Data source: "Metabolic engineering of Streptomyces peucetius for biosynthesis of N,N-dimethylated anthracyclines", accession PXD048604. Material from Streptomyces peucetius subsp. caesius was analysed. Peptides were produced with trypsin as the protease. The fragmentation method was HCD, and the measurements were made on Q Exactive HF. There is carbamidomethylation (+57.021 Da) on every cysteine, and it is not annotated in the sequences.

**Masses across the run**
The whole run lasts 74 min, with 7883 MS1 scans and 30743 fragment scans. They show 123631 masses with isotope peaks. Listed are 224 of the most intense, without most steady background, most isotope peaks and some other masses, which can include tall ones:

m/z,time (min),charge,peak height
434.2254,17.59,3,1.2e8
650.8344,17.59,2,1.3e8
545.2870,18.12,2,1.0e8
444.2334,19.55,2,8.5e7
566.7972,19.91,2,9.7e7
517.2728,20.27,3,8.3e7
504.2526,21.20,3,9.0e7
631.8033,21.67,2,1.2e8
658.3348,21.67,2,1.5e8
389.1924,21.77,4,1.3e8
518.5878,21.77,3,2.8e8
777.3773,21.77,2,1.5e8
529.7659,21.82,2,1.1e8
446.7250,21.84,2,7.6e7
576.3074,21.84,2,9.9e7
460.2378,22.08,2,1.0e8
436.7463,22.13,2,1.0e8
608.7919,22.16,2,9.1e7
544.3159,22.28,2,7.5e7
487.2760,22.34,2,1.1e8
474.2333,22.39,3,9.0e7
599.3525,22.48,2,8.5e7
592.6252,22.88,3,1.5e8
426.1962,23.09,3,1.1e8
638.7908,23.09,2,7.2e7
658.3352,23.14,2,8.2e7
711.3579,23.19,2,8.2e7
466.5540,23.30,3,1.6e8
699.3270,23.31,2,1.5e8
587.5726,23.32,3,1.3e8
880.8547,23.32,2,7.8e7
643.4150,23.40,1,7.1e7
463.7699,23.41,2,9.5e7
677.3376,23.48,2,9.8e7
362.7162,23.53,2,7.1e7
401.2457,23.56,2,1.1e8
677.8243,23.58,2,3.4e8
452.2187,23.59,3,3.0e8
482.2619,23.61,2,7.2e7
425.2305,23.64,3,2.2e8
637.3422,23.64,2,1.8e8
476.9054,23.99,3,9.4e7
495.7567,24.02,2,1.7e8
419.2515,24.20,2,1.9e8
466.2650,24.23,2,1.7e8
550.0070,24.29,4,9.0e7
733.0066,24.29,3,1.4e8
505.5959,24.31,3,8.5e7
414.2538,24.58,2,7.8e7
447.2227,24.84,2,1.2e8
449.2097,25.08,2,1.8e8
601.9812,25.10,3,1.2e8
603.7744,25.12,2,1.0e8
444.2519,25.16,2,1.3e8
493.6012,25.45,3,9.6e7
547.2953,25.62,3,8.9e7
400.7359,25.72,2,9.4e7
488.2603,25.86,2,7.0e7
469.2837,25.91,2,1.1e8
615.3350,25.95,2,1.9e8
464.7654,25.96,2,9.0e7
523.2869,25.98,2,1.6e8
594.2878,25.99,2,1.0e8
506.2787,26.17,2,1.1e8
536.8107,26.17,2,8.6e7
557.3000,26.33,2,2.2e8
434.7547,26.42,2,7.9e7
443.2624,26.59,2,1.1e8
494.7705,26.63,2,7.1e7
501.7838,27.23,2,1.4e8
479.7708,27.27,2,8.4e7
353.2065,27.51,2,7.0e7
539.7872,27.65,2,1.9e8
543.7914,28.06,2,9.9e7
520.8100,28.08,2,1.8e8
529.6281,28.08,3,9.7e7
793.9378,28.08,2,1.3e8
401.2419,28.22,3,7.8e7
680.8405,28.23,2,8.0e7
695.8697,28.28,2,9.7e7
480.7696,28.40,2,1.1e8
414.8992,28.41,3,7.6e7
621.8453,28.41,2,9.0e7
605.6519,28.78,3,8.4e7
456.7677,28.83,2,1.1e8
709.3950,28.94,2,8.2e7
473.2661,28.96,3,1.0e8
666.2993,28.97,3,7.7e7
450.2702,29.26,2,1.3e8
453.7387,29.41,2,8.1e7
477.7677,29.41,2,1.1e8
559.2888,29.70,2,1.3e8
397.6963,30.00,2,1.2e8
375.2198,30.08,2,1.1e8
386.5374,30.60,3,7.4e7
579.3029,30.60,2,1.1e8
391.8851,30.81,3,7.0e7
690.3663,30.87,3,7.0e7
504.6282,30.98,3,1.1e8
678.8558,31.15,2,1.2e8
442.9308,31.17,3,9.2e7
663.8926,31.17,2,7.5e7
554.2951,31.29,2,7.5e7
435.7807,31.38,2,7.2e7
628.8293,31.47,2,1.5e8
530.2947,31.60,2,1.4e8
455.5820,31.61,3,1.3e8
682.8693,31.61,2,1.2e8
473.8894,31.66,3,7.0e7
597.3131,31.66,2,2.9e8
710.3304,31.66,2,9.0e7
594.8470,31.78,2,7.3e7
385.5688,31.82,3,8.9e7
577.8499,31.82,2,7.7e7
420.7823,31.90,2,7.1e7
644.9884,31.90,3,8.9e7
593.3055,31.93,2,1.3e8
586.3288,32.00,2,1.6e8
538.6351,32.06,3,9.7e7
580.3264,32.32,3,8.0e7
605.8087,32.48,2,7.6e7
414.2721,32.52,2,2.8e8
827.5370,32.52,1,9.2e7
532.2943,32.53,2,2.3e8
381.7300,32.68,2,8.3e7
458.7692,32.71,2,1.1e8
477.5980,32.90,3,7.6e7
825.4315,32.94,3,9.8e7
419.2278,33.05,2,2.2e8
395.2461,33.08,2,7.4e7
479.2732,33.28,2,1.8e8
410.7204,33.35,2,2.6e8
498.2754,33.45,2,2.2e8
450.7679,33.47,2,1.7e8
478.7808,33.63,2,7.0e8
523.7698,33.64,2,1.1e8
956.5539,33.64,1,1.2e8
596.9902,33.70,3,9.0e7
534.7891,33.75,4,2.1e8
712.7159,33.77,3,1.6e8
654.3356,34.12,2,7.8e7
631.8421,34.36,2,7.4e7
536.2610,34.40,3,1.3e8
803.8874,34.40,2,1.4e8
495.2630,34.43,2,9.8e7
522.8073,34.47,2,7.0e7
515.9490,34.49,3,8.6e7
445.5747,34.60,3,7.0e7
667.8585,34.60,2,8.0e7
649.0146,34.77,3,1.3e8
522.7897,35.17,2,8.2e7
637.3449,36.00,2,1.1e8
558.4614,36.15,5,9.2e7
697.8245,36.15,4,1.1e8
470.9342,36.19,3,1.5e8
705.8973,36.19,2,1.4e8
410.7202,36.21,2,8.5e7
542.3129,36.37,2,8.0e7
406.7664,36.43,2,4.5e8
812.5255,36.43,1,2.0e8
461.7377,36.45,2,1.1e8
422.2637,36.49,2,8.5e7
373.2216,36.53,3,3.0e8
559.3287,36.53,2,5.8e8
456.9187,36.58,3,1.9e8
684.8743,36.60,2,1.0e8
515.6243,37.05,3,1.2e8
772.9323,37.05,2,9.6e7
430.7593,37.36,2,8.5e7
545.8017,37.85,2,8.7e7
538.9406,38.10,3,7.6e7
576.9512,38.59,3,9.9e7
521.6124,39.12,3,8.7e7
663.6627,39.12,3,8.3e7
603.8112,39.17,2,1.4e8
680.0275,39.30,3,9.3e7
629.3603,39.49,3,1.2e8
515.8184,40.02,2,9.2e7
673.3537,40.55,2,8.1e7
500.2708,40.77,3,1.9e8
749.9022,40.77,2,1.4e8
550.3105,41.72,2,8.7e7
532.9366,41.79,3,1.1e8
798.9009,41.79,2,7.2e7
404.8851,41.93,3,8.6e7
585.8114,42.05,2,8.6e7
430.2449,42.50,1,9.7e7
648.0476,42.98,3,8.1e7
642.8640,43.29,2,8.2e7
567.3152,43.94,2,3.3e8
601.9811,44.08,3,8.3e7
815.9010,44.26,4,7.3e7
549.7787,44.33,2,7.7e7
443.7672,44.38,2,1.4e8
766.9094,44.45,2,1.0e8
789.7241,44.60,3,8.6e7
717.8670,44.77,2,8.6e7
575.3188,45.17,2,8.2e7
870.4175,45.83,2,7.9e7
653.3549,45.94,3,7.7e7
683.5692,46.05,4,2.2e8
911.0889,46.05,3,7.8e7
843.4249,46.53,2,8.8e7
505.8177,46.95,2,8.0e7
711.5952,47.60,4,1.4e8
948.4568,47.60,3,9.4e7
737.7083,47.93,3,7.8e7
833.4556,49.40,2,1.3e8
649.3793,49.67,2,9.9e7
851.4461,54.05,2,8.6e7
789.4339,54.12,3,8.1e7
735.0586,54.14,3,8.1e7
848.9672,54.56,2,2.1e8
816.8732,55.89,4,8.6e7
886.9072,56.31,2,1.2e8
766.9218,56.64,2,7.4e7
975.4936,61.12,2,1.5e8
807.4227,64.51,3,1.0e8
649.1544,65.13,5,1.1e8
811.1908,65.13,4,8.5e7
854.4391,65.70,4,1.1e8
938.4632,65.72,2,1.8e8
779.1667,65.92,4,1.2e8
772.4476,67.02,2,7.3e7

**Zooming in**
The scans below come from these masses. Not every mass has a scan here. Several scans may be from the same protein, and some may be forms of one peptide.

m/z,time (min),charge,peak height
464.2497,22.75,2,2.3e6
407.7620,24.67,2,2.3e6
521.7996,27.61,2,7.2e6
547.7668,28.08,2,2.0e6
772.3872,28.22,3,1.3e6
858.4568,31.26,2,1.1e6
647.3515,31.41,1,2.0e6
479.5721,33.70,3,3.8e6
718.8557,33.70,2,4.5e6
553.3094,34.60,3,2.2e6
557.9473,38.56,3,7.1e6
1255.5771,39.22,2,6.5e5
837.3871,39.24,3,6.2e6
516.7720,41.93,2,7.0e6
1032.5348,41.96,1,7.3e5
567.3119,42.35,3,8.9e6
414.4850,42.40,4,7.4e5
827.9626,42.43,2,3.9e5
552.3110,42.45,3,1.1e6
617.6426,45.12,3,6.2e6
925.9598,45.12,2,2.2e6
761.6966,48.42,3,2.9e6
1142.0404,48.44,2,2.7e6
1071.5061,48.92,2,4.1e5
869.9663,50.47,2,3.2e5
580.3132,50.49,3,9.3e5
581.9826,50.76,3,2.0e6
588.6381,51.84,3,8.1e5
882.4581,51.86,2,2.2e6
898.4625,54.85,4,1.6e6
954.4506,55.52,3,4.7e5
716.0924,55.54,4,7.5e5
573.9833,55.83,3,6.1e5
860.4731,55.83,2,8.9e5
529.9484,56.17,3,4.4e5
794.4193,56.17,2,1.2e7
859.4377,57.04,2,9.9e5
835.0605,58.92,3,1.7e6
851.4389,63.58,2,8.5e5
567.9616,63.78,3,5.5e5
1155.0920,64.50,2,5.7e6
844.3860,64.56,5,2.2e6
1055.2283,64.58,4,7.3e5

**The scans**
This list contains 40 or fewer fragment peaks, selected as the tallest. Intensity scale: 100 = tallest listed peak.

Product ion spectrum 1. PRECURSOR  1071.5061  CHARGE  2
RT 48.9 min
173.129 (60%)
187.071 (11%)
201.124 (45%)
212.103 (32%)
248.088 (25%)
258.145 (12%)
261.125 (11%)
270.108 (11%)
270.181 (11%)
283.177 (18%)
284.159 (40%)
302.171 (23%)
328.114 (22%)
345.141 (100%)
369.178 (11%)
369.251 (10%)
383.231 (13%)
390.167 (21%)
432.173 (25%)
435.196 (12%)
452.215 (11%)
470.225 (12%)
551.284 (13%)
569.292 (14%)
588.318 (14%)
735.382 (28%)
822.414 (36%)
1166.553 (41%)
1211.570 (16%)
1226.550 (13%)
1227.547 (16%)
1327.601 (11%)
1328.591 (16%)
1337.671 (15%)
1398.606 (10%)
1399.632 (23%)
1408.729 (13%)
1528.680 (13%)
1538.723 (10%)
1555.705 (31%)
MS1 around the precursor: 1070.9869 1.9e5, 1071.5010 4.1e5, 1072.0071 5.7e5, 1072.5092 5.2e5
Assignment: TVTVGEPYEPGKFSAFSPND (confidence 0.90)
Labelled peaks:
173.129	a2
187.071	GE internal
201.124	b2
212.103	PN internal
248.088	y2
258.145	TVG internal
261.125	PY internal
283.177	PGK internal
284.159	b3-H2O
302.171	b3
328.114	y3-NH3
345.141	y3
383.231	b4-H2O
390.167	EPY internal
432.173	y4
569.292	b6-H2O
588.318	PGKFSA internal
1166.553	y11
1555.705	y14

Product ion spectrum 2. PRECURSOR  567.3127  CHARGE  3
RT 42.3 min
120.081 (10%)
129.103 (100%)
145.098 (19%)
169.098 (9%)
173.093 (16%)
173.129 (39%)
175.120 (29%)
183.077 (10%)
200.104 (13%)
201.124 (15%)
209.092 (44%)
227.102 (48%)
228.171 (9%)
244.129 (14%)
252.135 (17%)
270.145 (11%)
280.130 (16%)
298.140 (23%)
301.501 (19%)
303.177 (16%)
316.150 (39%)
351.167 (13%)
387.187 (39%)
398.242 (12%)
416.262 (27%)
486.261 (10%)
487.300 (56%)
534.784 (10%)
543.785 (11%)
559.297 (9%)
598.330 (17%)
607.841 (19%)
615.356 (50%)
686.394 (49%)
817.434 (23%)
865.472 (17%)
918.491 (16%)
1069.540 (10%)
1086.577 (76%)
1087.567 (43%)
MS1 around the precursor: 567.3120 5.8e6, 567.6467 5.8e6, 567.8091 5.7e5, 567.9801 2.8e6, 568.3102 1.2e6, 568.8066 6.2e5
Assignment: [+42.0106]-TTAAVKPATMAQALQR (confidence 0.99)
Source protein: 3-methyl-2-oxobutanoate dehydrogenase (2-methylpropanoyl-transferring) (OGH68_18885, A0ABY6I8L4)
Labelled peaks:
145.098	TA-CO internal
169.098	PA internal
173.093	TA internal
175.120	y1
200.104	AQ internal
227.102	b2-H2O
228.171	VK internal
244.129	TAA internal
252.135	PAT-H2O internal
270.145	PAT internal
298.140	b3-H2O
303.177	y2
316.150	b3
387.187	b4
398.242	KPAT internal
416.262	y3
486.261	b5
487.300	y4
543.785	y10++
598.330	y5-NH3
607.841	y11++
615.356	y5
686.394	y6
817.434	y7
865.472	b9-H2O
918.491	y8
1069.540	y10-NH3
1086.577	y10

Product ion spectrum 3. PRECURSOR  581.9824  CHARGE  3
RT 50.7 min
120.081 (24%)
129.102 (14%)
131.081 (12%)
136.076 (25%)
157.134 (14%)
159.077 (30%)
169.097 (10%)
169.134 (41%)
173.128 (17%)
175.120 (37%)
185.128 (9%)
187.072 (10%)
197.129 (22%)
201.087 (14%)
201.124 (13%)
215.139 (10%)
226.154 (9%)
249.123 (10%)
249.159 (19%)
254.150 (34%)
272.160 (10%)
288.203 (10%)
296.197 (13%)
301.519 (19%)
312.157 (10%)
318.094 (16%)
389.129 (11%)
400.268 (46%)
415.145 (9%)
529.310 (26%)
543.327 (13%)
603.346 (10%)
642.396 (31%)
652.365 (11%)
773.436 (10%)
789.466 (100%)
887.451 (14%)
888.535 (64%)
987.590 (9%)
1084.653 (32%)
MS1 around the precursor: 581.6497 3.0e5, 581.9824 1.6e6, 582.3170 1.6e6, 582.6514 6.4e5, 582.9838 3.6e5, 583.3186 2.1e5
Assignment: ASIASDDPVVFLEPKR (confidence 0.99)
Source protein: 3-methyl-2-oxobutanoate dehydrogenase (2-methylpropanoyl-transferring) (OGH68_18885, A0ABY6I8L4)
Labelled peaks:
120.081	imm. F
131.081	a2
157.134	IA-CO internal
159.077	b2
169.134	PV-CO internal
173.128	SI-CO internal
175.120	y1
185.128	IA internal
197.129	PV internal
201.124	SI internal
226.154	PK internal
254.150	b3-H2O
272.160	b3
296.197	PVV internal
312.157	DPV internal
318.094	SDD internal
389.129	ASDD internal
400.268	y3
415.145	SDDP internal
529.310	y4
642.396	y5
789.466	y6
888.535	y7
1084.653	y9

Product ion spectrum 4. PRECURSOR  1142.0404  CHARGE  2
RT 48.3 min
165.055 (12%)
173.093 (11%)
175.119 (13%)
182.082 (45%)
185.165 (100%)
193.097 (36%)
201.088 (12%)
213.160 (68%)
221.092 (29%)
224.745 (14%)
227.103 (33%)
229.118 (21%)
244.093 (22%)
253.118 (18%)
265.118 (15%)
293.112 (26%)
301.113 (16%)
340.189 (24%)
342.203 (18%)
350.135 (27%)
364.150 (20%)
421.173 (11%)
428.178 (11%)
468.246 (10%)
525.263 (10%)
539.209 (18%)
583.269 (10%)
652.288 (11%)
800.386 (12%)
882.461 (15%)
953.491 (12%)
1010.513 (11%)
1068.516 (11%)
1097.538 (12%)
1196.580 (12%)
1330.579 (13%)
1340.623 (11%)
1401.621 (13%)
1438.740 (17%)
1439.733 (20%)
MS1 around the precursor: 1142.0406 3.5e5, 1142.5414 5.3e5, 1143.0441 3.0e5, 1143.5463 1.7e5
Assignment: IVESGGPELADKLENEGYEAY (confidence 0.90)
Labelled peaks:
173.093	EA-CO internal
182.082	y1
185.165	a2
193.097	GY-CO internal
201.088	EA internal
213.160	b2
221.092	GY internal
227.103	PE internal
229.118	VE internal
244.093	EN internal
253.118	y2
265.118	YE-CO internal
293.112	YE internal
301.113	NEG internal
340.189	PEL internal
342.203	b3
350.135	EGY internal
364.150	y3-H2O
421.173	GYEA internal
468.246	b5-H2O
525.263	b6-H2O
882.461	b9
953.491	b10
1068.516	b11
1330.579	y11
1401.621	y12
1438.740	b14
1439.733	b14 isotope

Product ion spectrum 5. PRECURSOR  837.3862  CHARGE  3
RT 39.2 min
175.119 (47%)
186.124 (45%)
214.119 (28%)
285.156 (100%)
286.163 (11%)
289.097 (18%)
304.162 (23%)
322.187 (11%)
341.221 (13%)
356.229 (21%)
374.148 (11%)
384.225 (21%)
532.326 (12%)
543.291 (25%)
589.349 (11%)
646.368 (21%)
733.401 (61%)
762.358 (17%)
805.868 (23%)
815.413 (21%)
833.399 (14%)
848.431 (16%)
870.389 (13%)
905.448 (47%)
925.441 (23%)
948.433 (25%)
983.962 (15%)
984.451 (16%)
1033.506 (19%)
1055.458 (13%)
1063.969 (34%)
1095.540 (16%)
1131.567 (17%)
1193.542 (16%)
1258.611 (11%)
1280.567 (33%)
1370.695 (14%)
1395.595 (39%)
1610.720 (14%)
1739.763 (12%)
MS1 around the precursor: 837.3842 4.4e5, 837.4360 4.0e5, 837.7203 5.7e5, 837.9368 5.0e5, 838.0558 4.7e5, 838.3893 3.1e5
Assignment: AVNVCAGVESKDSCQGDSGGPLFR (confidence 0.99)
Labelled peaks:
175.119	y1
186.124	VN-CO internal
214.119	VN internal
285.156	b3
289.097	CQ internal
322.187	y2
356.229	a4
374.148	NVC internal
384.225	b4
532.326	y4
589.349	y5
646.368	y6
733.401	y7
762.358	y14++
805.868	y15++
848.431	y8
870.389	y16++
905.448	y9
948.433	y18++
983.962	y19++
1033.506	y10
1055.458	y20-NH3++
1063.969	y20++
1193.542	y11
1280.567	y12
1395.595	y13
1610.720	y15
1739.763	y16

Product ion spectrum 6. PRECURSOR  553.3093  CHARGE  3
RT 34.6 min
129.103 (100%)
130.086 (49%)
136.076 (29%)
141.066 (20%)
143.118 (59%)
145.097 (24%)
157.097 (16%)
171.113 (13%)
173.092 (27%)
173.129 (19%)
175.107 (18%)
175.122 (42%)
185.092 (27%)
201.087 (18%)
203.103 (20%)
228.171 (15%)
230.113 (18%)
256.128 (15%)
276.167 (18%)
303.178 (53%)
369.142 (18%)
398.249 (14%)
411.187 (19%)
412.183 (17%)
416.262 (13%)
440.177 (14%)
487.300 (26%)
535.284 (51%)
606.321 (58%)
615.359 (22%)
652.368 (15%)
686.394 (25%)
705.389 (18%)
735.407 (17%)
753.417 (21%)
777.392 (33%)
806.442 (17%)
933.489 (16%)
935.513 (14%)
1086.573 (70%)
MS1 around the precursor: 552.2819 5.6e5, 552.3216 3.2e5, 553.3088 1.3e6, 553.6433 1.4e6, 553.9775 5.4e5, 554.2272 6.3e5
Against scan 2, this peptide measures about 42.01 Da lighter. Recurring here: that scan's y1, y2, y3, y4, y5, y6 and y10.
Assignment: TTAAVKPATMAQALQR (confidence 0.99)
Source protein: 3-methyl-2-oxobutanoate dehydrogenase (2-methylpropanoyl-transferring) (OGH68_18885, A0ABY6I8L4)
Labelled peaks:
175.107	a2
175.122	y1
185.092	b2-H2O
203.103	b2
256.128	b3-H2O
303.178	y2
398.249	y3-H2O
416.262	y3
487.300	y4
615.359	y5
652.368	b7-NH3
686.394	y6
1086.573	y10
Likely also present: KPDTPLTVTVAGTTTR [z=3] - y2 276.167, y5 535.284, y6 606.321, y7 705.389, b7 753.417, y8 806.442

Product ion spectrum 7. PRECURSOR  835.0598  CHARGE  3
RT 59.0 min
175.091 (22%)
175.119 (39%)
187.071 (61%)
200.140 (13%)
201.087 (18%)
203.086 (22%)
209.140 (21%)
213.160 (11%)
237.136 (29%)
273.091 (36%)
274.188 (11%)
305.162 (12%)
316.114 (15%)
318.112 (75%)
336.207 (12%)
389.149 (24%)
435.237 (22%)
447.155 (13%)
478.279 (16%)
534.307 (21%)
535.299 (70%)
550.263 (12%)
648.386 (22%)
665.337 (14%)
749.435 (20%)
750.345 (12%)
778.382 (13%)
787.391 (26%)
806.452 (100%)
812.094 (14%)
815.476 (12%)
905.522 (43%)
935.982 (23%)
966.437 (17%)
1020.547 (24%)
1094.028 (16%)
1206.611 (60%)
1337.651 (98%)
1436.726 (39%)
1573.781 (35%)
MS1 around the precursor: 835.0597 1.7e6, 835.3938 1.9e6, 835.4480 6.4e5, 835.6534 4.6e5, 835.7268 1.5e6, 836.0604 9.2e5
Assignment: DAMAEDPTVHVMGEDVGTLGGVFR (confidence 0.99)
Source protein: 3-methyl-2-oxobutanoate dehydrogenase (2-methylpropanoyl-transferring) (OGH68_18885, A0ABY6I8L4)
Labelled peaks:
175.091	AM-CO internal
175.119	y1
187.071	b2
201.087	AE internal
203.086	AM internal
209.140	VH-CO internal
237.136	VH internal
305.162	y2-NH3
316.114	AED internal
318.112	b3
389.149	b4
435.237	PTVH internal
447.155	MAED internal
478.279	y4
534.307	PTVHV internal
535.299	y5
648.386	y6
749.435	y7
778.382	y15-H2O++
787.391	y15++
806.452	y8
905.522	y9
935.982	y18++
1020.547	y10
1206.611	y12
1337.651	y13
1436.726	y14
1573.781	y15

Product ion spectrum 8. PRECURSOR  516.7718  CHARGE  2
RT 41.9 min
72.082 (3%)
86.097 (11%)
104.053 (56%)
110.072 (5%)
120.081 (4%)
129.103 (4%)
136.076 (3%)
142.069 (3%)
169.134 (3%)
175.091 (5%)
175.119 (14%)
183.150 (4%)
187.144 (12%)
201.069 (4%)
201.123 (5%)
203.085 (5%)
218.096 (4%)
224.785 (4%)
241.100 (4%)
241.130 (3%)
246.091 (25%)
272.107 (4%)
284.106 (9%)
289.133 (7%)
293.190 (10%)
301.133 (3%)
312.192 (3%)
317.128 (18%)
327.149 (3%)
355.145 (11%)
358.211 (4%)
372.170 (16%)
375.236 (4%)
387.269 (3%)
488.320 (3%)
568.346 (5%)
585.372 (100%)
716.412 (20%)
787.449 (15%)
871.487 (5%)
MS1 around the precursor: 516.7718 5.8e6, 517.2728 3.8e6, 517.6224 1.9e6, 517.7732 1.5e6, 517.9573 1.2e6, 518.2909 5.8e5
Assignment: GGMAMPITVR (confidence 0.99)
Source protein: 3-methyl-2-oxobutanoate dehydrogenase (2-methylpropanoyl-transferring) (OGH68_18885, A0ABY6I8L4)
Labelled peaks:
72.082	imm. V
86.097	imm. L/I
104.053	imm. M
175.091	MA-CO internal
175.119	y1
201.123	TV internal
203.085	MA internal
218.096	a3
246.091	b3
289.133	a4
293.190	y5++
312.192	PIT internal
317.128	b4
358.211	y3-NH3
375.236	y3
488.320	y4
568.346	y5-NH3
585.372	y5
716.412	y6
787.449	y7

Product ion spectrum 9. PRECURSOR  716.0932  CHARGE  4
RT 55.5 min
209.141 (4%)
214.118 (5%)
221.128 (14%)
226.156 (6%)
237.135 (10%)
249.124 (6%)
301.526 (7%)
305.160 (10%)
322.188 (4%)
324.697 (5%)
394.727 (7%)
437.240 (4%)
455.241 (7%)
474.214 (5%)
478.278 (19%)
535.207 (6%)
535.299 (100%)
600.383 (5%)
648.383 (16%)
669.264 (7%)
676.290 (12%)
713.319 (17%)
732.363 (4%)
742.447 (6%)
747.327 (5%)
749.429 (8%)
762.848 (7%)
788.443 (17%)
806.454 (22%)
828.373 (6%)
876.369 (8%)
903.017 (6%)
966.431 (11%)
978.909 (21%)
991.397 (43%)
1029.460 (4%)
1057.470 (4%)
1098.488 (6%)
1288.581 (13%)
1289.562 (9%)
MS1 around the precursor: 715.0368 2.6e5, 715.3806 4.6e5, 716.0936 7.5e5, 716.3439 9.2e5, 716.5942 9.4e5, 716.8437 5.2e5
Relative to scan 7, this peptide measures about 358.19 Da heavier. Shared peaks include that scan's y4, y5, y6, y7 and y8. Shifted by that mass: scan 7's b3 to 676.290 (b6 here), b4 to 747.327 (b7 here).
Assignment: AMRDAMAEDPTVHVMGEDVGTLGGVFR (confidence 0.99)
Source protein: 3-methyl-2-oxobutanoate dehydrogenase (2-methylpropanoyl-transferring) (OGH68_18885, A0ABY6I8L4)
Labelled peaks:
209.141	VH-CO internal
214.118	GGV internal
237.135	VH internal
305.160	y2-NH3
322.188	y2
324.697	y6++
394.727	y8-H2O++
474.214	b4
478.278	y4
535.299	y5
648.383	y6
676.290	b6
713.319	b13++
747.327	b7
749.429	y7
762.848	b14++
788.443	y8-H2O
806.454	y8
828.373	b15++
876.369	b8
978.909	b18++
991.397	b9
1098.488	b21-H2O++
1288.581	b12

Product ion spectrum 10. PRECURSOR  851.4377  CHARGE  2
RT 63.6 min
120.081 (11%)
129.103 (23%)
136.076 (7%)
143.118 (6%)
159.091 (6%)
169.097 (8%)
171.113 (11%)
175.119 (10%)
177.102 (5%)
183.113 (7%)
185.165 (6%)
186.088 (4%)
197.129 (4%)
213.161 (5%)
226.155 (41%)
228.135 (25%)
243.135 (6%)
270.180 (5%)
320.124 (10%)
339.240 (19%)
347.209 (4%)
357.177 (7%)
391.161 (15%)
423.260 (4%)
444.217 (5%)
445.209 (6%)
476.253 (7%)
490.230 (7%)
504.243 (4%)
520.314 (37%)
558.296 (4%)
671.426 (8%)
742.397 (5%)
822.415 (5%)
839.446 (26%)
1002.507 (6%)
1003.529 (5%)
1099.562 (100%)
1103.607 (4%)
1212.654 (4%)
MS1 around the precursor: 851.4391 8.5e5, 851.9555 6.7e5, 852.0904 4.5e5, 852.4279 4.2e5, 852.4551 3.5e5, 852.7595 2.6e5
Assignment: VAGFDIPYPPPMLER (confidence 0.99)
Source protein: 3-methyl-2-oxobutanoate dehydrogenase (2-methylpropanoyl-transferring) (OGH68_18885, A0ABY6I8L4)
Labelled peaks:
120.081	imm. F
136.076	imm. Y
143.118	a2
171.113	b2
175.119	y1
228.135	b3
243.135	LE internal
320.124	GFD internal
391.161	AGFD internal
490.230	b5
742.397	y6
822.415	y7-NH3
839.446	y7
1002.507	y8
1099.562	y9
1212.654	y10

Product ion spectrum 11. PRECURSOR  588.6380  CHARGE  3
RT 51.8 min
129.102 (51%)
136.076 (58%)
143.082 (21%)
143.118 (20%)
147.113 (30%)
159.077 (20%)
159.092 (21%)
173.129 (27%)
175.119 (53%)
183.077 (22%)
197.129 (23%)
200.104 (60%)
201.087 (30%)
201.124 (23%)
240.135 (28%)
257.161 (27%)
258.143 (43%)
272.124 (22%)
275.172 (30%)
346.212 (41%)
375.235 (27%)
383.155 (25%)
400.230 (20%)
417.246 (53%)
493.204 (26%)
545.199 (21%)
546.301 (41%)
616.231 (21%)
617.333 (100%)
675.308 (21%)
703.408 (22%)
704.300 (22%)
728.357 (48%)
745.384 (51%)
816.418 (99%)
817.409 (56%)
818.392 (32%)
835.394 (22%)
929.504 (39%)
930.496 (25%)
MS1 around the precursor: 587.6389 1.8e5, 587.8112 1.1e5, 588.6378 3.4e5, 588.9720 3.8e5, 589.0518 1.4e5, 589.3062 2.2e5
Assignment: TGGNYAASLLAQAEAAQK (confidence 0.99)
Labelled peaks:
129.102	y1-H2O
136.076	imm. Y
143.082	AA internal
147.113	y1
159.077	b2
173.129	SL-CO internal
183.077	AE-H2O internal
200.104	AQ internal
201.087	AE internal
201.124	SL internal
257.161	y2-H2O
258.143	y2-NH3
272.124	AEA internal
275.172	y2
346.212	y3
417.246	y4
493.204	b5
704.300	b8-H2O
728.357	y7-NH3
745.384	y7
816.418	y8
835.394	b9
929.504	y9

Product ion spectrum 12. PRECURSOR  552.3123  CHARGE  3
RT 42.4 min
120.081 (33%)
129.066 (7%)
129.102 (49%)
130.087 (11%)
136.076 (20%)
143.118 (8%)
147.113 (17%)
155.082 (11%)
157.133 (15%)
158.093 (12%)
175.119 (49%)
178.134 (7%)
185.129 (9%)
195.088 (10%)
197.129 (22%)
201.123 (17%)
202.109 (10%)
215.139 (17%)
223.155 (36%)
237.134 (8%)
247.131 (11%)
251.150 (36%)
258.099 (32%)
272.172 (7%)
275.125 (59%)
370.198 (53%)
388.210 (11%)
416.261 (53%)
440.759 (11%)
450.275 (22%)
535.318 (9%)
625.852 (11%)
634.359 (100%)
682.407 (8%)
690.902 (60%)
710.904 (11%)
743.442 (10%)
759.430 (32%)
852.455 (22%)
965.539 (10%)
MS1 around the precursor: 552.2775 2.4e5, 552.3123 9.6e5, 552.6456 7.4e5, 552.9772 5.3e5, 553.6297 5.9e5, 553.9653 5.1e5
Assignment: HHLPGVDRVLDAVAR (confidence 0.99)
Source protein: 3-methyl-2-oxobutanoate dehydrogenase (2-methylpropanoyl-transferring) (OGH68_18885, A0ABY6I8L4)
Labelled peaks:
155.082	PG internal
158.093	y1-NH3
175.119	y1
223.155	HL-CO internal
247.131	a2
251.150	HL internal
275.125	b2
370.198	b3-H2O
388.210	b3
416.261	y4
450.275	y8++
625.852	y12-NH3++
634.359	y12++
690.902	y13++
743.442	y7
759.430	y14++

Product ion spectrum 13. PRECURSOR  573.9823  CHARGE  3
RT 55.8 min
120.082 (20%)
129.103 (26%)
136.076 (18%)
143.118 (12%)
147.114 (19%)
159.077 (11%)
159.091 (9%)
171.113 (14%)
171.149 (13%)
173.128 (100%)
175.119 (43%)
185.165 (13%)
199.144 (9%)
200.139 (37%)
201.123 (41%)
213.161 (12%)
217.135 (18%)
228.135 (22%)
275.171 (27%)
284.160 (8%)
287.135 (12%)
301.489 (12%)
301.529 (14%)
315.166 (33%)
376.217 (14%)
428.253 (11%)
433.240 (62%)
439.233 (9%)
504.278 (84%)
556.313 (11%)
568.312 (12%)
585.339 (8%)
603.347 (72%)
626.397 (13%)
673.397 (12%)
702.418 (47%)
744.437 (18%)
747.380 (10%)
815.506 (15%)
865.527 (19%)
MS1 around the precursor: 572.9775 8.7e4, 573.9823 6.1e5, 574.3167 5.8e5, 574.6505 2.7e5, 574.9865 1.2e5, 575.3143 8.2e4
Assignment: TVNISTMSAIVVAGTGAK (confidence 0.99)
Labelled peaks:
129.103	y1-H2O
143.118	VA-CO internal
147.114	y1
159.077	SA internal
171.113	VA internal
171.149	VV-CO internal
173.128	a2
185.165	IV-CO internal
199.144	VV internal
200.139	y2-H2O
201.123	b2
213.161	IV internal
228.135	NI internal
275.171	y3
287.135	AGTG internal
315.166	b3
376.217	y4
428.253	b4
433.240	y5
504.278	y6
568.312	prec-NH3+++
585.339	y7-H2O
603.347	y7
702.418	y8
747.380	b7
815.506	y9

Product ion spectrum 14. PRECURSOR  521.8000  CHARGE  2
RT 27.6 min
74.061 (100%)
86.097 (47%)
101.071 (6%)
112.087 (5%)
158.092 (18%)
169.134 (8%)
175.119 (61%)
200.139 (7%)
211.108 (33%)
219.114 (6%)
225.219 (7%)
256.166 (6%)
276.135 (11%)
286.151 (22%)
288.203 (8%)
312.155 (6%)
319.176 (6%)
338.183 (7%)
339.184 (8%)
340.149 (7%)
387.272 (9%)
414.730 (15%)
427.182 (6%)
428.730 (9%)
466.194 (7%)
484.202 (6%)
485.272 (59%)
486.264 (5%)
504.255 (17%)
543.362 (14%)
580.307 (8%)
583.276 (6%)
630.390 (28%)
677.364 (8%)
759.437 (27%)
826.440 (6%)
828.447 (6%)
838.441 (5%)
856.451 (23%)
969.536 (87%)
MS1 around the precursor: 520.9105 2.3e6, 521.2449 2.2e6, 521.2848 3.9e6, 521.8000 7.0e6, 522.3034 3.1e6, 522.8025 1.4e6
Assignment: no confident match

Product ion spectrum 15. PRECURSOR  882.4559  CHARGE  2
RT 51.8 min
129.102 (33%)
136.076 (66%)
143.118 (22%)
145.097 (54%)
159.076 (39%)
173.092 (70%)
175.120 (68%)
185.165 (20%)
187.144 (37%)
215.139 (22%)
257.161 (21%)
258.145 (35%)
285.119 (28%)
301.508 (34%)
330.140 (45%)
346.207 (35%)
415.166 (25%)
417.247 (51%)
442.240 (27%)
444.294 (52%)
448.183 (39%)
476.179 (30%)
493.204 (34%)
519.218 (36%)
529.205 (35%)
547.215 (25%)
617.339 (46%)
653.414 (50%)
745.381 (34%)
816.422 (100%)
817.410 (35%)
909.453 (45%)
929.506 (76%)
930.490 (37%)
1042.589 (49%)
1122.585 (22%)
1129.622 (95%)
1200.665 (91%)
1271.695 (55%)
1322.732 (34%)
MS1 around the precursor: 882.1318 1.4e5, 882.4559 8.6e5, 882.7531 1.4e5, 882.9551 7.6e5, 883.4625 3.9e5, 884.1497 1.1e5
The same neutral mass as scan 11, at another charge and at about the same time. Recurring here: that scan's b2, b5, y3, y4, y7, y8 and y9.
Assignment: TGGNYAASLLAQAEAAQK (confidence 0.99)
Labelled peaks:
129.102	y1-H2O
136.076	imm. Y
159.076	b2
257.161	y2-H2O
258.145	y2-NH3
330.140	b4
346.207	y3
417.247	y4
476.179	b5-NH3
493.204	b5
547.215	b6-NH3
745.381	y7
816.422	y8
929.506	y9
1042.589	y10
1129.622	y11
1200.665	y12
1271.695	y13

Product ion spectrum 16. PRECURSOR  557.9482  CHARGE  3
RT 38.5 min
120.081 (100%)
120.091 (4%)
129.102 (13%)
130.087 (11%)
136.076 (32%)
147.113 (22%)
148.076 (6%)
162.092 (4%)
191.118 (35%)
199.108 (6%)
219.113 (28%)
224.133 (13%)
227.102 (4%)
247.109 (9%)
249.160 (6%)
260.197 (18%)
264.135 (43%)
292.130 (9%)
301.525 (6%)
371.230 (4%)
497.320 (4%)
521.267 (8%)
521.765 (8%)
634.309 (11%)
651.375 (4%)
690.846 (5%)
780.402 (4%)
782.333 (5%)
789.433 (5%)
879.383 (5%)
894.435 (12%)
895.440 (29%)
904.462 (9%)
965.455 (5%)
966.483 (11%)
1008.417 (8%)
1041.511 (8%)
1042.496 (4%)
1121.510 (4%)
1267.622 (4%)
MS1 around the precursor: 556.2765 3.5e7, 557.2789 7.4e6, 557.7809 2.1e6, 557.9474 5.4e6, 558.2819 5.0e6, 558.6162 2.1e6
Assignment: unidentified

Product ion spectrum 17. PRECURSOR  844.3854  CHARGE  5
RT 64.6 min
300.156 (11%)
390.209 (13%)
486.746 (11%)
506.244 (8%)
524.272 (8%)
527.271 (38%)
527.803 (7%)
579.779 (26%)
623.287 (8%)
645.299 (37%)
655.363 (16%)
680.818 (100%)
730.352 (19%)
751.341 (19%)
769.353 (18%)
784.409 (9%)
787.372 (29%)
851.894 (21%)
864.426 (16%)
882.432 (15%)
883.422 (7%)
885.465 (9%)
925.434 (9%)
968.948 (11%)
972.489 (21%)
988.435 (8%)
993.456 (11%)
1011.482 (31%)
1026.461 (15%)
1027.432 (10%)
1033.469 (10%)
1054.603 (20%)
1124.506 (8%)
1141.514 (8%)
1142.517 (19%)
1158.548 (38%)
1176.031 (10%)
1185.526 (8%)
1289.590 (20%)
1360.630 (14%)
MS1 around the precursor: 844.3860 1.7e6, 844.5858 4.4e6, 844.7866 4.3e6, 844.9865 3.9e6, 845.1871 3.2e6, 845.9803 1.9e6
Assignment: EGYKYGAIEMLDAMAHDGLTDSFENVAMGESTEKHNTR (confidence 0.99)
Labelled peaks:
300.156	LDA internal
390.209	y3
486.746	y8++
506.244	b9++
527.271	y4
579.779	y10++
623.287	b5-H2O
645.299	y11++
655.363	y5
680.818	y12++
730.352	y13++
751.341	b7-H2O
769.353	b7
784.409	y6
787.372	y14++
851.894	y15++
864.426	b8-H2O
882.432	b8
885.465	y7
925.434	y16++
968.948	y17++
972.489	y8
988.435	y27+++
993.456	b9-H2O
1011.482	b9
1026.461	y18++
1033.469	b19++
1124.506	b10-H2O
1141.514	b21++
1142.517	b10
1158.548	y10
1176.031	b22-H2O++
1289.590	y11
1360.630	y12

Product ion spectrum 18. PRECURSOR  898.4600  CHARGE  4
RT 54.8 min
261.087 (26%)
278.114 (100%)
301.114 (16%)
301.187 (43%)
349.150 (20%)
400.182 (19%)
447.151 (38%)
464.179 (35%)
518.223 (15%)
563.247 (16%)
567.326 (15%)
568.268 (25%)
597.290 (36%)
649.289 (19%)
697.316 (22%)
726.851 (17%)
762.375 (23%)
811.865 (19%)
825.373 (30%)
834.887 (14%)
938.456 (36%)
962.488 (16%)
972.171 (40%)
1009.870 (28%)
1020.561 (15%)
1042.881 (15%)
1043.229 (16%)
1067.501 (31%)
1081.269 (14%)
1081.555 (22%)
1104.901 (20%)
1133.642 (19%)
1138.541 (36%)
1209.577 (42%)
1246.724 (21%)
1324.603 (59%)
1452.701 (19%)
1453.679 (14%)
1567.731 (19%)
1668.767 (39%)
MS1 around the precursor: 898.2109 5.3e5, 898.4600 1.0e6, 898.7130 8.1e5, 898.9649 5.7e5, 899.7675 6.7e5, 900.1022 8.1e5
Assignment: YNADVLGGGRPVLTGPQIITDKDAAELQEYTER with an M+1 precursor (confidence 0.90); else YNADVLGGGRPVLTGPQ[+0.9840]IITDKDAAELQEYTER (confidence 0.10)
Labelled peaks under the best match:
261.087	b2-NH3
278.114	b2
301.114	NAD internal
349.150	b3
400.182	NADV internal
447.151	b4-NH3
464.179	b4
563.247	b5
568.268	y4
697.316	y5
726.851	y12++
825.373	y6
834.887	y14++
938.456	y7
972.171	y27+++
1009.870	y28+++
1042.881	y29+++
1067.501	y8
1104.901	y31+++
1138.541	y9
1209.577	y10
1324.603	y11
1452.701	y12
1567.731	y13
1668.767	y14

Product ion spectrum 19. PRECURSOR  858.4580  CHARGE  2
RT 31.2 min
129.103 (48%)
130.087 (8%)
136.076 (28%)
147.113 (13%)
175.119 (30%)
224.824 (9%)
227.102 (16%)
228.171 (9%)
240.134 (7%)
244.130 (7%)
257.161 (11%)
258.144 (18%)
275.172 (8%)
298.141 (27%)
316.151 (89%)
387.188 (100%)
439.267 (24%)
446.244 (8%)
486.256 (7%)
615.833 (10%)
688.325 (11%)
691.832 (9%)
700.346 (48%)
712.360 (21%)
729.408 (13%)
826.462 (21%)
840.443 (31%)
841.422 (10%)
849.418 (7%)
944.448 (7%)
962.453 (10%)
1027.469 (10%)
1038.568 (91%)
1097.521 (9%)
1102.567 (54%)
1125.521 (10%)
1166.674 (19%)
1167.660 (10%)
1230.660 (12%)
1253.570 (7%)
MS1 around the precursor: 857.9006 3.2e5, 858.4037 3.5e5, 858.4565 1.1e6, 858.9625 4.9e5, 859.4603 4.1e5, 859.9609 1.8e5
Relative to scan 2, the neutral mass is about 15.99 Da heavier. The peaks in common include that scan's b3, b4, b5 and y1. Shifted by that mass, divided by the ion's charge: scan 2's y10 to 1102.567, y11++ to 615.833.
Assignment: [+42.0106]-TTAAVKPATM[+15.9949]AQALQR (confidence 0.90)
Source protein: 3-methyl-2-oxobutanoate dehydrogenase (2-methylpropanoyl-transferring) (OGH68_18885, A0ABY6I8L4)
Labelled peaks:
175.119	y1
227.102	b2-H2O
244.130	TAA internal
298.141	b3-H2O
316.151	b3
387.188	b4
486.256	b5
615.833	y11++
826.462	prec-CH4SO++
1038.568	y10-CH4SO
1102.567	y10
1230.660	y11

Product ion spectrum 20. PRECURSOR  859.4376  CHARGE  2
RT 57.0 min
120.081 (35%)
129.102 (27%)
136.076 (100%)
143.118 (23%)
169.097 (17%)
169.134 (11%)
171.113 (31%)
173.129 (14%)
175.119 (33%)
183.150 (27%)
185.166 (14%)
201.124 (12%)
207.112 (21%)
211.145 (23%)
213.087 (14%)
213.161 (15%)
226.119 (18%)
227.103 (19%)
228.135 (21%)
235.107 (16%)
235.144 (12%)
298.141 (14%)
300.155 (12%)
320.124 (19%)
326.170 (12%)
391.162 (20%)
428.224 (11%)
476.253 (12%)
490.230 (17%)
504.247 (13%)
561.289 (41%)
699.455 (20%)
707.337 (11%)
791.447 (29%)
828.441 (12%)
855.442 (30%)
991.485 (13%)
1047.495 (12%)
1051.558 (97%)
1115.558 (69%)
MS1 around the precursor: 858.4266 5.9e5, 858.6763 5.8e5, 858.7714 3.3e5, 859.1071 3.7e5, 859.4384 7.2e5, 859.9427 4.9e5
Compared with scan 10, the neutral mass is about 16.00 Da heavier. The peaks in common include scan 10's b2, b3, b5 and y1. Moved by the same mass: that scan's y7 to 855.442, y9 to 1115.558.
Assignment: VAGFDIPYPPPM[+15.9949]LER (confidence 0.90)
Source protein: 3-methyl-2-oxobutanoate dehydrogenase (2-methylpropanoyl-transferring) (OGH68_18885, A0ABY6I8L4)
Labelled peaks:
120.081	imm. F
136.076	imm. Y
143.118	a2
171.113	b2
175.119	y1
228.135	b3
320.124	GFD internal
326.170	DIP internal
391.162	AGFD internal
428.224	y7++
490.230	b5
791.447	y7-CH4SO
855.442	y7
1051.558	y9-CH4SO
1115.558	y9

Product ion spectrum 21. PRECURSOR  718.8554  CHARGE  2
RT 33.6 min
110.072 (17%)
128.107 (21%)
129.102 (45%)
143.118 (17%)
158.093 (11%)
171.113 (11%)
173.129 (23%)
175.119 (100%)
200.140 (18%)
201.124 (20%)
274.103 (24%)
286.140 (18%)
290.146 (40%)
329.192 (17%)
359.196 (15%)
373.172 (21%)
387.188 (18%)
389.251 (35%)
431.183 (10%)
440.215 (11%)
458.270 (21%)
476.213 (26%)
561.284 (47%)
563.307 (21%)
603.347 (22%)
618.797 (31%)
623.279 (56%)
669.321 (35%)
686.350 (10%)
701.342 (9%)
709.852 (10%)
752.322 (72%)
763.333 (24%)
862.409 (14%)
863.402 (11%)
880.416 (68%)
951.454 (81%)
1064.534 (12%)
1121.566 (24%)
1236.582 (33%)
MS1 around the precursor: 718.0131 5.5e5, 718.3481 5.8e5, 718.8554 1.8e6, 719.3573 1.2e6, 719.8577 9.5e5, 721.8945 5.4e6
Assignment: VTDGLAKEFGEDR (confidence 0.99)
Source protein: 3-methyl-2-oxobutanoate dehydrogenase (2-methylpropanoyl-transferring) (OGH68_18885, A0ABY6I8L4)
Labelled peaks:
143.118	GL-CO internal
158.093	y1-NH3
171.113	GL internal
173.129	a2
175.119	y1
200.140	AK internal
201.124	b2
274.103	TDG internal
286.140	DGL internal
290.146	y2
373.172	b4
387.188	TDGL internal
476.213	y4
561.284	y10++
618.797	y11++
623.279	y5
669.321	y12++
709.852	prec-H2O++
752.322	y6
862.409	y7-H2O
880.416	y7
951.454	y8
1064.534	y9
1121.566	y10
1236.582	y11

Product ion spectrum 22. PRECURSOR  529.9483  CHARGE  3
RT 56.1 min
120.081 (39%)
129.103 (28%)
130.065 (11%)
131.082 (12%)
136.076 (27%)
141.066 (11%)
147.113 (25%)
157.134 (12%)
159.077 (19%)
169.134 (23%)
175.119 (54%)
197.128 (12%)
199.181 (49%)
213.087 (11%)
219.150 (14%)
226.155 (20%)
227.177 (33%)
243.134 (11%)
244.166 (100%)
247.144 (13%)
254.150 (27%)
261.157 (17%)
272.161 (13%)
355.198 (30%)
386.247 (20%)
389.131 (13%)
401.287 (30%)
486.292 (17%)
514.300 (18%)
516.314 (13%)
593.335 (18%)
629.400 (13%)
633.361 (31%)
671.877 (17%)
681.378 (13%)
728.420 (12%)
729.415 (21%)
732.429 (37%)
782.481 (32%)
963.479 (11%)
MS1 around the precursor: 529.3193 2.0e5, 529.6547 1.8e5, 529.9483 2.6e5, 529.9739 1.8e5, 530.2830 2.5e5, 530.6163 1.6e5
Relative to scan 3, this peptide measures about 156.10 Da lighter. Shared peaks include that scan's b2 and b3. Shifted by that mass: scan 3's y3 to 244.166 (y2 here), y5 to 486.292 (y4 here), y6 to 633.361 (y5 here), y7 to 732.429 (y6 here).
Assignment: ASIASDDPVVFLEPK (confidence 0.99)
Source protein: 3-methyl-2-oxobutanoate dehydrogenase (2-methylpropanoyl-transferring) (OGH68_18885, A0ABY6I8L4)
Labelled peaks:
120.081	imm. F
129.103	y1-H2O
131.082	a2
141.066	b2-H2O
147.113	y1
159.077	b2
226.155	y2-H2O
244.166	y2
254.150	b3-H2O
272.161	b3
355.198	y3-H2O
389.131	ASDD internal
486.292	y4
633.361	y5
732.429	y6

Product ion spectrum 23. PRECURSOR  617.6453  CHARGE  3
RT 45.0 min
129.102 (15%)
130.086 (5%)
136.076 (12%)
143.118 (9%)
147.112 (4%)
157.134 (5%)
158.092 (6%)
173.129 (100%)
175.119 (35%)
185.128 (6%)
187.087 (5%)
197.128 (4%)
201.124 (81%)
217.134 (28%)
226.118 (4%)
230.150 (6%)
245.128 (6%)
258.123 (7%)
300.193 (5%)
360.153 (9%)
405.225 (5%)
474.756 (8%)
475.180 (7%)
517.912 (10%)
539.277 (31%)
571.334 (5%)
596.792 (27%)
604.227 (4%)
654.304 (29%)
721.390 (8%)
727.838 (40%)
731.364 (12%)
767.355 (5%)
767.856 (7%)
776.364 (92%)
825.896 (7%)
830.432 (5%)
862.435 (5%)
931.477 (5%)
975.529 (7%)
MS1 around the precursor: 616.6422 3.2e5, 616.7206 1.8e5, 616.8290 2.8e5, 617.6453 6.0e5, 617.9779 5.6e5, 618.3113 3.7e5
Assignment: SLVPFDDETVCASVRR (confidence 0.99)
Source protein: 3-methyl-2-oxobutanoate dehydrogenase (2-methylpropanoyl-transferring) (OGH68_18885, A0ABY6I8L4)
Labelled peaks:
158.092	y1-NH3
173.129	a2
175.119	y1
197.128	VP internal
201.124	b2
217.134	PF-CO internal
245.128	PF internal
300.193	b3
360.153	PFD internal
474.756	y8++
475.180	PFDD internal
517.912	y13+++
539.277	y9++
571.334	y5-NH3
596.792	y10++
604.227	PFDDE internal
654.304	y11++
727.838	y12++
731.364	y6-NH3
767.355	y13-H2O++
767.856	y13-NH3++
776.364	y13++
825.896	y14++
830.432	y7-NH3
931.477	y8-NH3

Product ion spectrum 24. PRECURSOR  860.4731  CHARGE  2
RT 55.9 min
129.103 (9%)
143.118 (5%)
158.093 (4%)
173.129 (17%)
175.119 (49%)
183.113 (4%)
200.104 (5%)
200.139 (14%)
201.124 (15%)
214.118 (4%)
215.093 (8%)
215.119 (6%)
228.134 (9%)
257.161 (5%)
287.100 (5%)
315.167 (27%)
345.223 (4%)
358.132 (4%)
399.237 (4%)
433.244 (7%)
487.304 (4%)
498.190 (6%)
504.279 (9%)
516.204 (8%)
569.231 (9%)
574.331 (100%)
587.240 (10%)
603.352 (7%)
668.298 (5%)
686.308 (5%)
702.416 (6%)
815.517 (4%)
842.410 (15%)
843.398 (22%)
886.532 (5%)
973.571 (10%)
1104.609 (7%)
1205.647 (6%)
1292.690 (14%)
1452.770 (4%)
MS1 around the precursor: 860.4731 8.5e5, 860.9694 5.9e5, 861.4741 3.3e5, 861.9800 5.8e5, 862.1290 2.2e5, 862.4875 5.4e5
The same neutral mass as scan 13, in a different charge state and at about the same time. Shared peaks include that scan's b2, b3, y5, y6, y7 and y8.
Assignment: TVNISTMSAIVVAGTGAK (confidence 0.99)
Labelled peaks:
129.103	y1-H2O
173.129	a2
183.113	b2-H2O
200.139	y2-H2O
201.124	b2
228.134	VAG internal
257.161	y3-H2O
315.167	b3
433.244	y5
504.279	y6
603.352	y7
702.416	y8
886.532	y10
973.571	y11
1104.609	y12
1205.647	y13
1292.690	y14

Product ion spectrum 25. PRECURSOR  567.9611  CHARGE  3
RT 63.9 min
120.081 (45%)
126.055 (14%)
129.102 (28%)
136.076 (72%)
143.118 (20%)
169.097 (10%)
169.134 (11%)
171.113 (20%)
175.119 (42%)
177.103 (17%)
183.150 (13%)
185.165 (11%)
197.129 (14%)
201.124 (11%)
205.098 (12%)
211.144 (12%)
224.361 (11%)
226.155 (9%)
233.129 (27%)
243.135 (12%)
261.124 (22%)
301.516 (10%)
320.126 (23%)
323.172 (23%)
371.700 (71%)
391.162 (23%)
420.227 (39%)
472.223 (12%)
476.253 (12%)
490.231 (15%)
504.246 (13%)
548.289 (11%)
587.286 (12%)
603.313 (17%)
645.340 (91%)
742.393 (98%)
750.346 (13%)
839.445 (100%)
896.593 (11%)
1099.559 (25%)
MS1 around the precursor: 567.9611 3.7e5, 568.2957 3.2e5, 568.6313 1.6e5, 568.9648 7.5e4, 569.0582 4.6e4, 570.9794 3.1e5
The same neutral mass as scan 10, in a different charge state and at about the same time. Shared peaks include scan 10's b2, b5, y1, y6, y7 and y9.
Assignment: VAGFDIPYPPPMLER (confidence 0.99)
Source protein: 3-methyl-2-oxobutanoate dehydrogenase (2-methylpropanoyl-transferring) (OGH68_18885, A0ABY6I8L4)
Labelled peaks:
120.081	imm. F
136.076	imm. Y
143.118	a2
171.113	b2
175.119	y1
177.103	GF-CO internal
183.150	IP-CO internal
205.098	GF internal
211.144	IP internal
233.129	PY-CO internal
243.135	LE internal
261.124	PY internal
320.126	GFD internal
323.172	y5++
371.700	y6++
391.162	AGFD internal
420.227	y7++
472.223	b5-H2O
490.231	b5
548.289	y4
603.313	b6
645.340	y5
742.393	y6
839.445	y7
1099.559	y9

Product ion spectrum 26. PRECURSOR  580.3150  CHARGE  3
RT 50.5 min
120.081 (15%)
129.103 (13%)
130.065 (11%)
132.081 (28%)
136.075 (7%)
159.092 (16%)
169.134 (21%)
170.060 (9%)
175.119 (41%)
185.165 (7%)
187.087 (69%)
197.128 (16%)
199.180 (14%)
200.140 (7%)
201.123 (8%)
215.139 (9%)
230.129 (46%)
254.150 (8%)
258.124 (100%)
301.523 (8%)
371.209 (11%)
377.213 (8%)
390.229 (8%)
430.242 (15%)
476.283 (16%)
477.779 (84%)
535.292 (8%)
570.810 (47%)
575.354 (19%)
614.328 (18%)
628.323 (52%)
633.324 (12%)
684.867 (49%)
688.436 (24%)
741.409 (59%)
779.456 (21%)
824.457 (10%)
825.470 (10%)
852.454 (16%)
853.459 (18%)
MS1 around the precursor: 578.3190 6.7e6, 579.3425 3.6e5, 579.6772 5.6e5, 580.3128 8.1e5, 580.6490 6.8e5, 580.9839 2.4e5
Assignment: AWLLDADGTPLRPSAR (confidence 0.99)
Labelled peaks:
159.092	imm. W
175.119	y1
230.129	a2
258.124	b2
371.209	b3
390.229	y7-NH3++
430.242	y4
477.779	y9++
535.292	y10++
570.810	y11++
628.323	y12++
684.867	y13++
741.409	y14++
779.456	y7-NH3

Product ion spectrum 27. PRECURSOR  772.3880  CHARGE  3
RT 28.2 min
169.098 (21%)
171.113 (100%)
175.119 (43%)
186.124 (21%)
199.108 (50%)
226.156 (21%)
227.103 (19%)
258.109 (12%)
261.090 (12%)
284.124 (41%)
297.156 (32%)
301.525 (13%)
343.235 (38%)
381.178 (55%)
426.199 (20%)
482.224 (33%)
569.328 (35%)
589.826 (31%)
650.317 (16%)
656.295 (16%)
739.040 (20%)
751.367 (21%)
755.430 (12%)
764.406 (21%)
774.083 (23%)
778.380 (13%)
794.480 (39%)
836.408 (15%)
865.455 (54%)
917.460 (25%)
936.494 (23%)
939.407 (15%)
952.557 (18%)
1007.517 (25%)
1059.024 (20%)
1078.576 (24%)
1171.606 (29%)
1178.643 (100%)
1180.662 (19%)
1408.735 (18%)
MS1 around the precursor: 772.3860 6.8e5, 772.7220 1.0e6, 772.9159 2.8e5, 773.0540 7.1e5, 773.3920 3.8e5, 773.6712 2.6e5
Assignment: none found

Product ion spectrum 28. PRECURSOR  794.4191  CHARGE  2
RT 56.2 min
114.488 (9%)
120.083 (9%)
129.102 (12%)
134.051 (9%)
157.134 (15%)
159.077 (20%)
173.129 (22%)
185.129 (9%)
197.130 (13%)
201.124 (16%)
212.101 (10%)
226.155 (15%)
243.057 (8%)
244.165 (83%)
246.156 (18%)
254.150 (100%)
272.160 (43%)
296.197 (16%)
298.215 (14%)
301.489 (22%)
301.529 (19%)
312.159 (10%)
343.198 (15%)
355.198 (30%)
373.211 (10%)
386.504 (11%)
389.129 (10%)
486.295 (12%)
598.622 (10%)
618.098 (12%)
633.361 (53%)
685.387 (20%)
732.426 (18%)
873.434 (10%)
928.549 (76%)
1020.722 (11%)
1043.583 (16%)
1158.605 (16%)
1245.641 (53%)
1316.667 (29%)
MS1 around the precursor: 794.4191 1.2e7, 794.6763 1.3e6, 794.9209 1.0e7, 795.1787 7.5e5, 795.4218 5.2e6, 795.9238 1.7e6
Same neutral mass as scan 22, at another charge and at about the same time. Shared peaks include that scan's b2, b3, y2, y4, y5 and y6.
Assignment: ASIASDDPVVFLEPK (confidence 0.99)
Source protein: 3-methyl-2-oxobutanoate dehydrogenase (2-methylpropanoyl-transferring) (OGH68_18885, A0ABY6I8L4)
Labelled peaks:
120.083	imm. F
129.102	y1-H2O
157.134	IA-CO internal
159.077	b2
173.129	SI-CO internal
185.129	IA internal
197.130	PV internal
201.124	SI internal
226.155	y2-H2O
244.165	y2
254.150	b3-H2O
272.160	b3
296.197	PVV internal
343.198	b4
355.198	y3-H2O
373.211	y3
389.129	ASDD internal
486.295	y4
633.361	y5
732.426	y6
928.549	y8
1043.583	y9
1158.605	y10
1245.641	y11
1316.667	y12

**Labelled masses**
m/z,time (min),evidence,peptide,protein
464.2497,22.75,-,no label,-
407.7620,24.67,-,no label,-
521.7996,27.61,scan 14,no label,-
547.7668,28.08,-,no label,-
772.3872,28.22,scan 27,no label,-
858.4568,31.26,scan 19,[+42.0106]-TTAAVKPATM[+15.9949]AQALQR,3-methyl-2-oxobutanoate dehydrogenase (2-methylpropanoyl-transferring) (A0ABY6I8L4)
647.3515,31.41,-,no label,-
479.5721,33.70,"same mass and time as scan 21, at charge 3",VTDGLAKEFGEDR,3-methyl-2-oxobutanoate dehydrogenase (2-methylpropanoyl-transferring) (A0ABY6I8L4)
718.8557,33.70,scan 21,VTDGLAKEFGEDR,3-methyl-2-oxobutanoate dehydrogenase (2-methylpropanoyl-transferring) (A0ABY6I8L4)
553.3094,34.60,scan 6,TTAAVKPATMAQALQR,3-methyl-2-oxobutanoate dehydrogenase (2-methylpropanoyl-transferring) (A0ABY6I8L4)
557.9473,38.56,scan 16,no label,-
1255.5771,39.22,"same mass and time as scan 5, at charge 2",AVNVCAGVESKDSCQGDSGGPLFR,-
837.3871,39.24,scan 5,AVNVCAGVESKDSCQGDSGGPLFR,-
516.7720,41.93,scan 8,GGMAMPITVR,3-methyl-2-oxobutanoate dehydrogenase (2-methylpropanoyl-transferring) (A0ABY6I8L4)
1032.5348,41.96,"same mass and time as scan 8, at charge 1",GGMAMPITVR,3-methyl-2-oxobutanoate dehydrogenase (2-methylpropanoyl-transferring) (A0ABY6I8L4)
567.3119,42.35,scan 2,[+42.0106]-TTAAVKPATMAQALQR,3-methyl-2-oxobutanoate dehydrogenase (2-methylpropanoyl-transferring) (A0ABY6I8L4)
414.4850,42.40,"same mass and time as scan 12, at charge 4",HHLPGVDRVLDAVAR,3-methyl-2-oxobutanoate dehydrogenase (2-methylpropanoyl-transferring) (A0ABY6I8L4)
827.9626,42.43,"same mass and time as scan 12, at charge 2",HHLPGVDRVLDAVAR,3-methyl-2-oxobutanoate dehydrogenase (2-methylpropanoyl-transferring) (A0ABY6I8L4)
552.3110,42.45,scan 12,HHLPGVDRVLDAVAR,3-methyl-2-oxobutanoate dehydrogenase (2-methylpropanoyl-transferring) (A0ABY6I8L4)
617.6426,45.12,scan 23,SLVPFDDETVCASVRR,3-methyl-2-oxobutanoate dehydrogenase (2-methylpropanoyl-transferring) (A0ABY6I8L4)
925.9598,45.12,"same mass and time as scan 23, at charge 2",SLVPFDDETVCASVRR,3-methyl-2-oxobutanoate dehydrogenase (2-methylpropanoyl-transferring) (A0ABY6I8L4)
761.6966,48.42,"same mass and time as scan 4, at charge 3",IVESGGPELADKLENEGYEAY,-
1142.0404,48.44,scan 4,IVESGGPELADKLENEGYEAY,-
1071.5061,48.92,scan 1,TVTVGEPYEPGKFSAFSPND,-
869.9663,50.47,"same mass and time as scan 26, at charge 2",AWLLDADGTPLRPSAR,-
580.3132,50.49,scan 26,AWLLDADGTPLRPSAR,-
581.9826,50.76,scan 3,ASIASDDPVVFLEPKR,3-methyl-2-oxobutanoate dehydrogenase (2-methylpropanoyl-transferring) (A0ABY6I8L4)
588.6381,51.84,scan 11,TGGNYAASLLAQAEAAQK,-
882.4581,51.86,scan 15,TGGNYAASLLAQAEAAQK,-
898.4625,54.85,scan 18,YNADVLGGGRPVLTGPQIITDKDAAELQEYTER with an M+1 precursor,-
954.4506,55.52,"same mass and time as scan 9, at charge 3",AMRDAMAEDPTVHVMGEDVGTLGGVFR,3-methyl-2-oxobutanoate dehydrogenase (2-methylpropanoyl-transferring) (A0ABY6I8L4)
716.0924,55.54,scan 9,AMRDAMAEDPTVHVMGEDVGTLGGVFR,3-methyl-2-oxobutanoate dehydrogenase (2-methylpropanoyl-transferring) (A0ABY6I8L4)
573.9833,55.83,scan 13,TVNISTMSAIVVAGTGAK,-
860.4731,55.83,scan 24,TVNISTMSAIVVAGTGAK,-
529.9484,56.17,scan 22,ASIASDDPVVFLEPK,3-methyl-2-oxobutanoate dehydrogenase (2-methylpropanoyl-transferring) (A0ABY6I8L4)
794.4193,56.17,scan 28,ASIASDDPVVFLEPK,3-methyl-2-oxobutanoate dehydrogenase (2-methylpropanoyl-transferring) (A0ABY6I8L4)
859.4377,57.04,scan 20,VAGFDIPYPPPM[+15.9949]LER,3-methyl-2-oxobutanoate dehydrogenase (2-methylpropanoyl-transferring) (A0ABY6I8L4)
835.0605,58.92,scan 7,DAMAEDPTVHVMGEDVGTLGGVFR,3-methyl-2-oxobutanoate dehydrogenase (2-methylpropanoyl-transferring) (A0ABY6I8L4)
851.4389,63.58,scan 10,VAGFDIPYPPPMLER,3-methyl-2-oxobutanoate dehydrogenase (2-methylpropanoyl-transferring) (A0ABY6I8L4)
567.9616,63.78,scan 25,VAGFDIPYPPPMLER,3-methyl-2-oxobutanoate dehydrogenase (2-methylpropanoyl-transferring) (A0ABY6I8L4)
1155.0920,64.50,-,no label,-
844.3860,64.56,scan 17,EGYKYGAIEMLDAMAHDGLTDSFENVAMGESTEKHNTR,-
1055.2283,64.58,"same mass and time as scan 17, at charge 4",EGYKYGAIEMLDAMAHDGLTDSFENVAMGESTEKHNTR,-

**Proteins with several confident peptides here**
- Scans 2, 3, 6, 7, 8, 9, 10, 12, 19, 20, 21, 22, 23, 25 and 28: 10 peptides of 3-methyl-2-oxobutanoate dehydrogenase (2-methylpropanoyl-transferring) (OGH68_18885, A0ABY6I8L4). These scans cover residues 2-57, 112-121, 165-180, 244-259 and 298-327 of its 334 residues.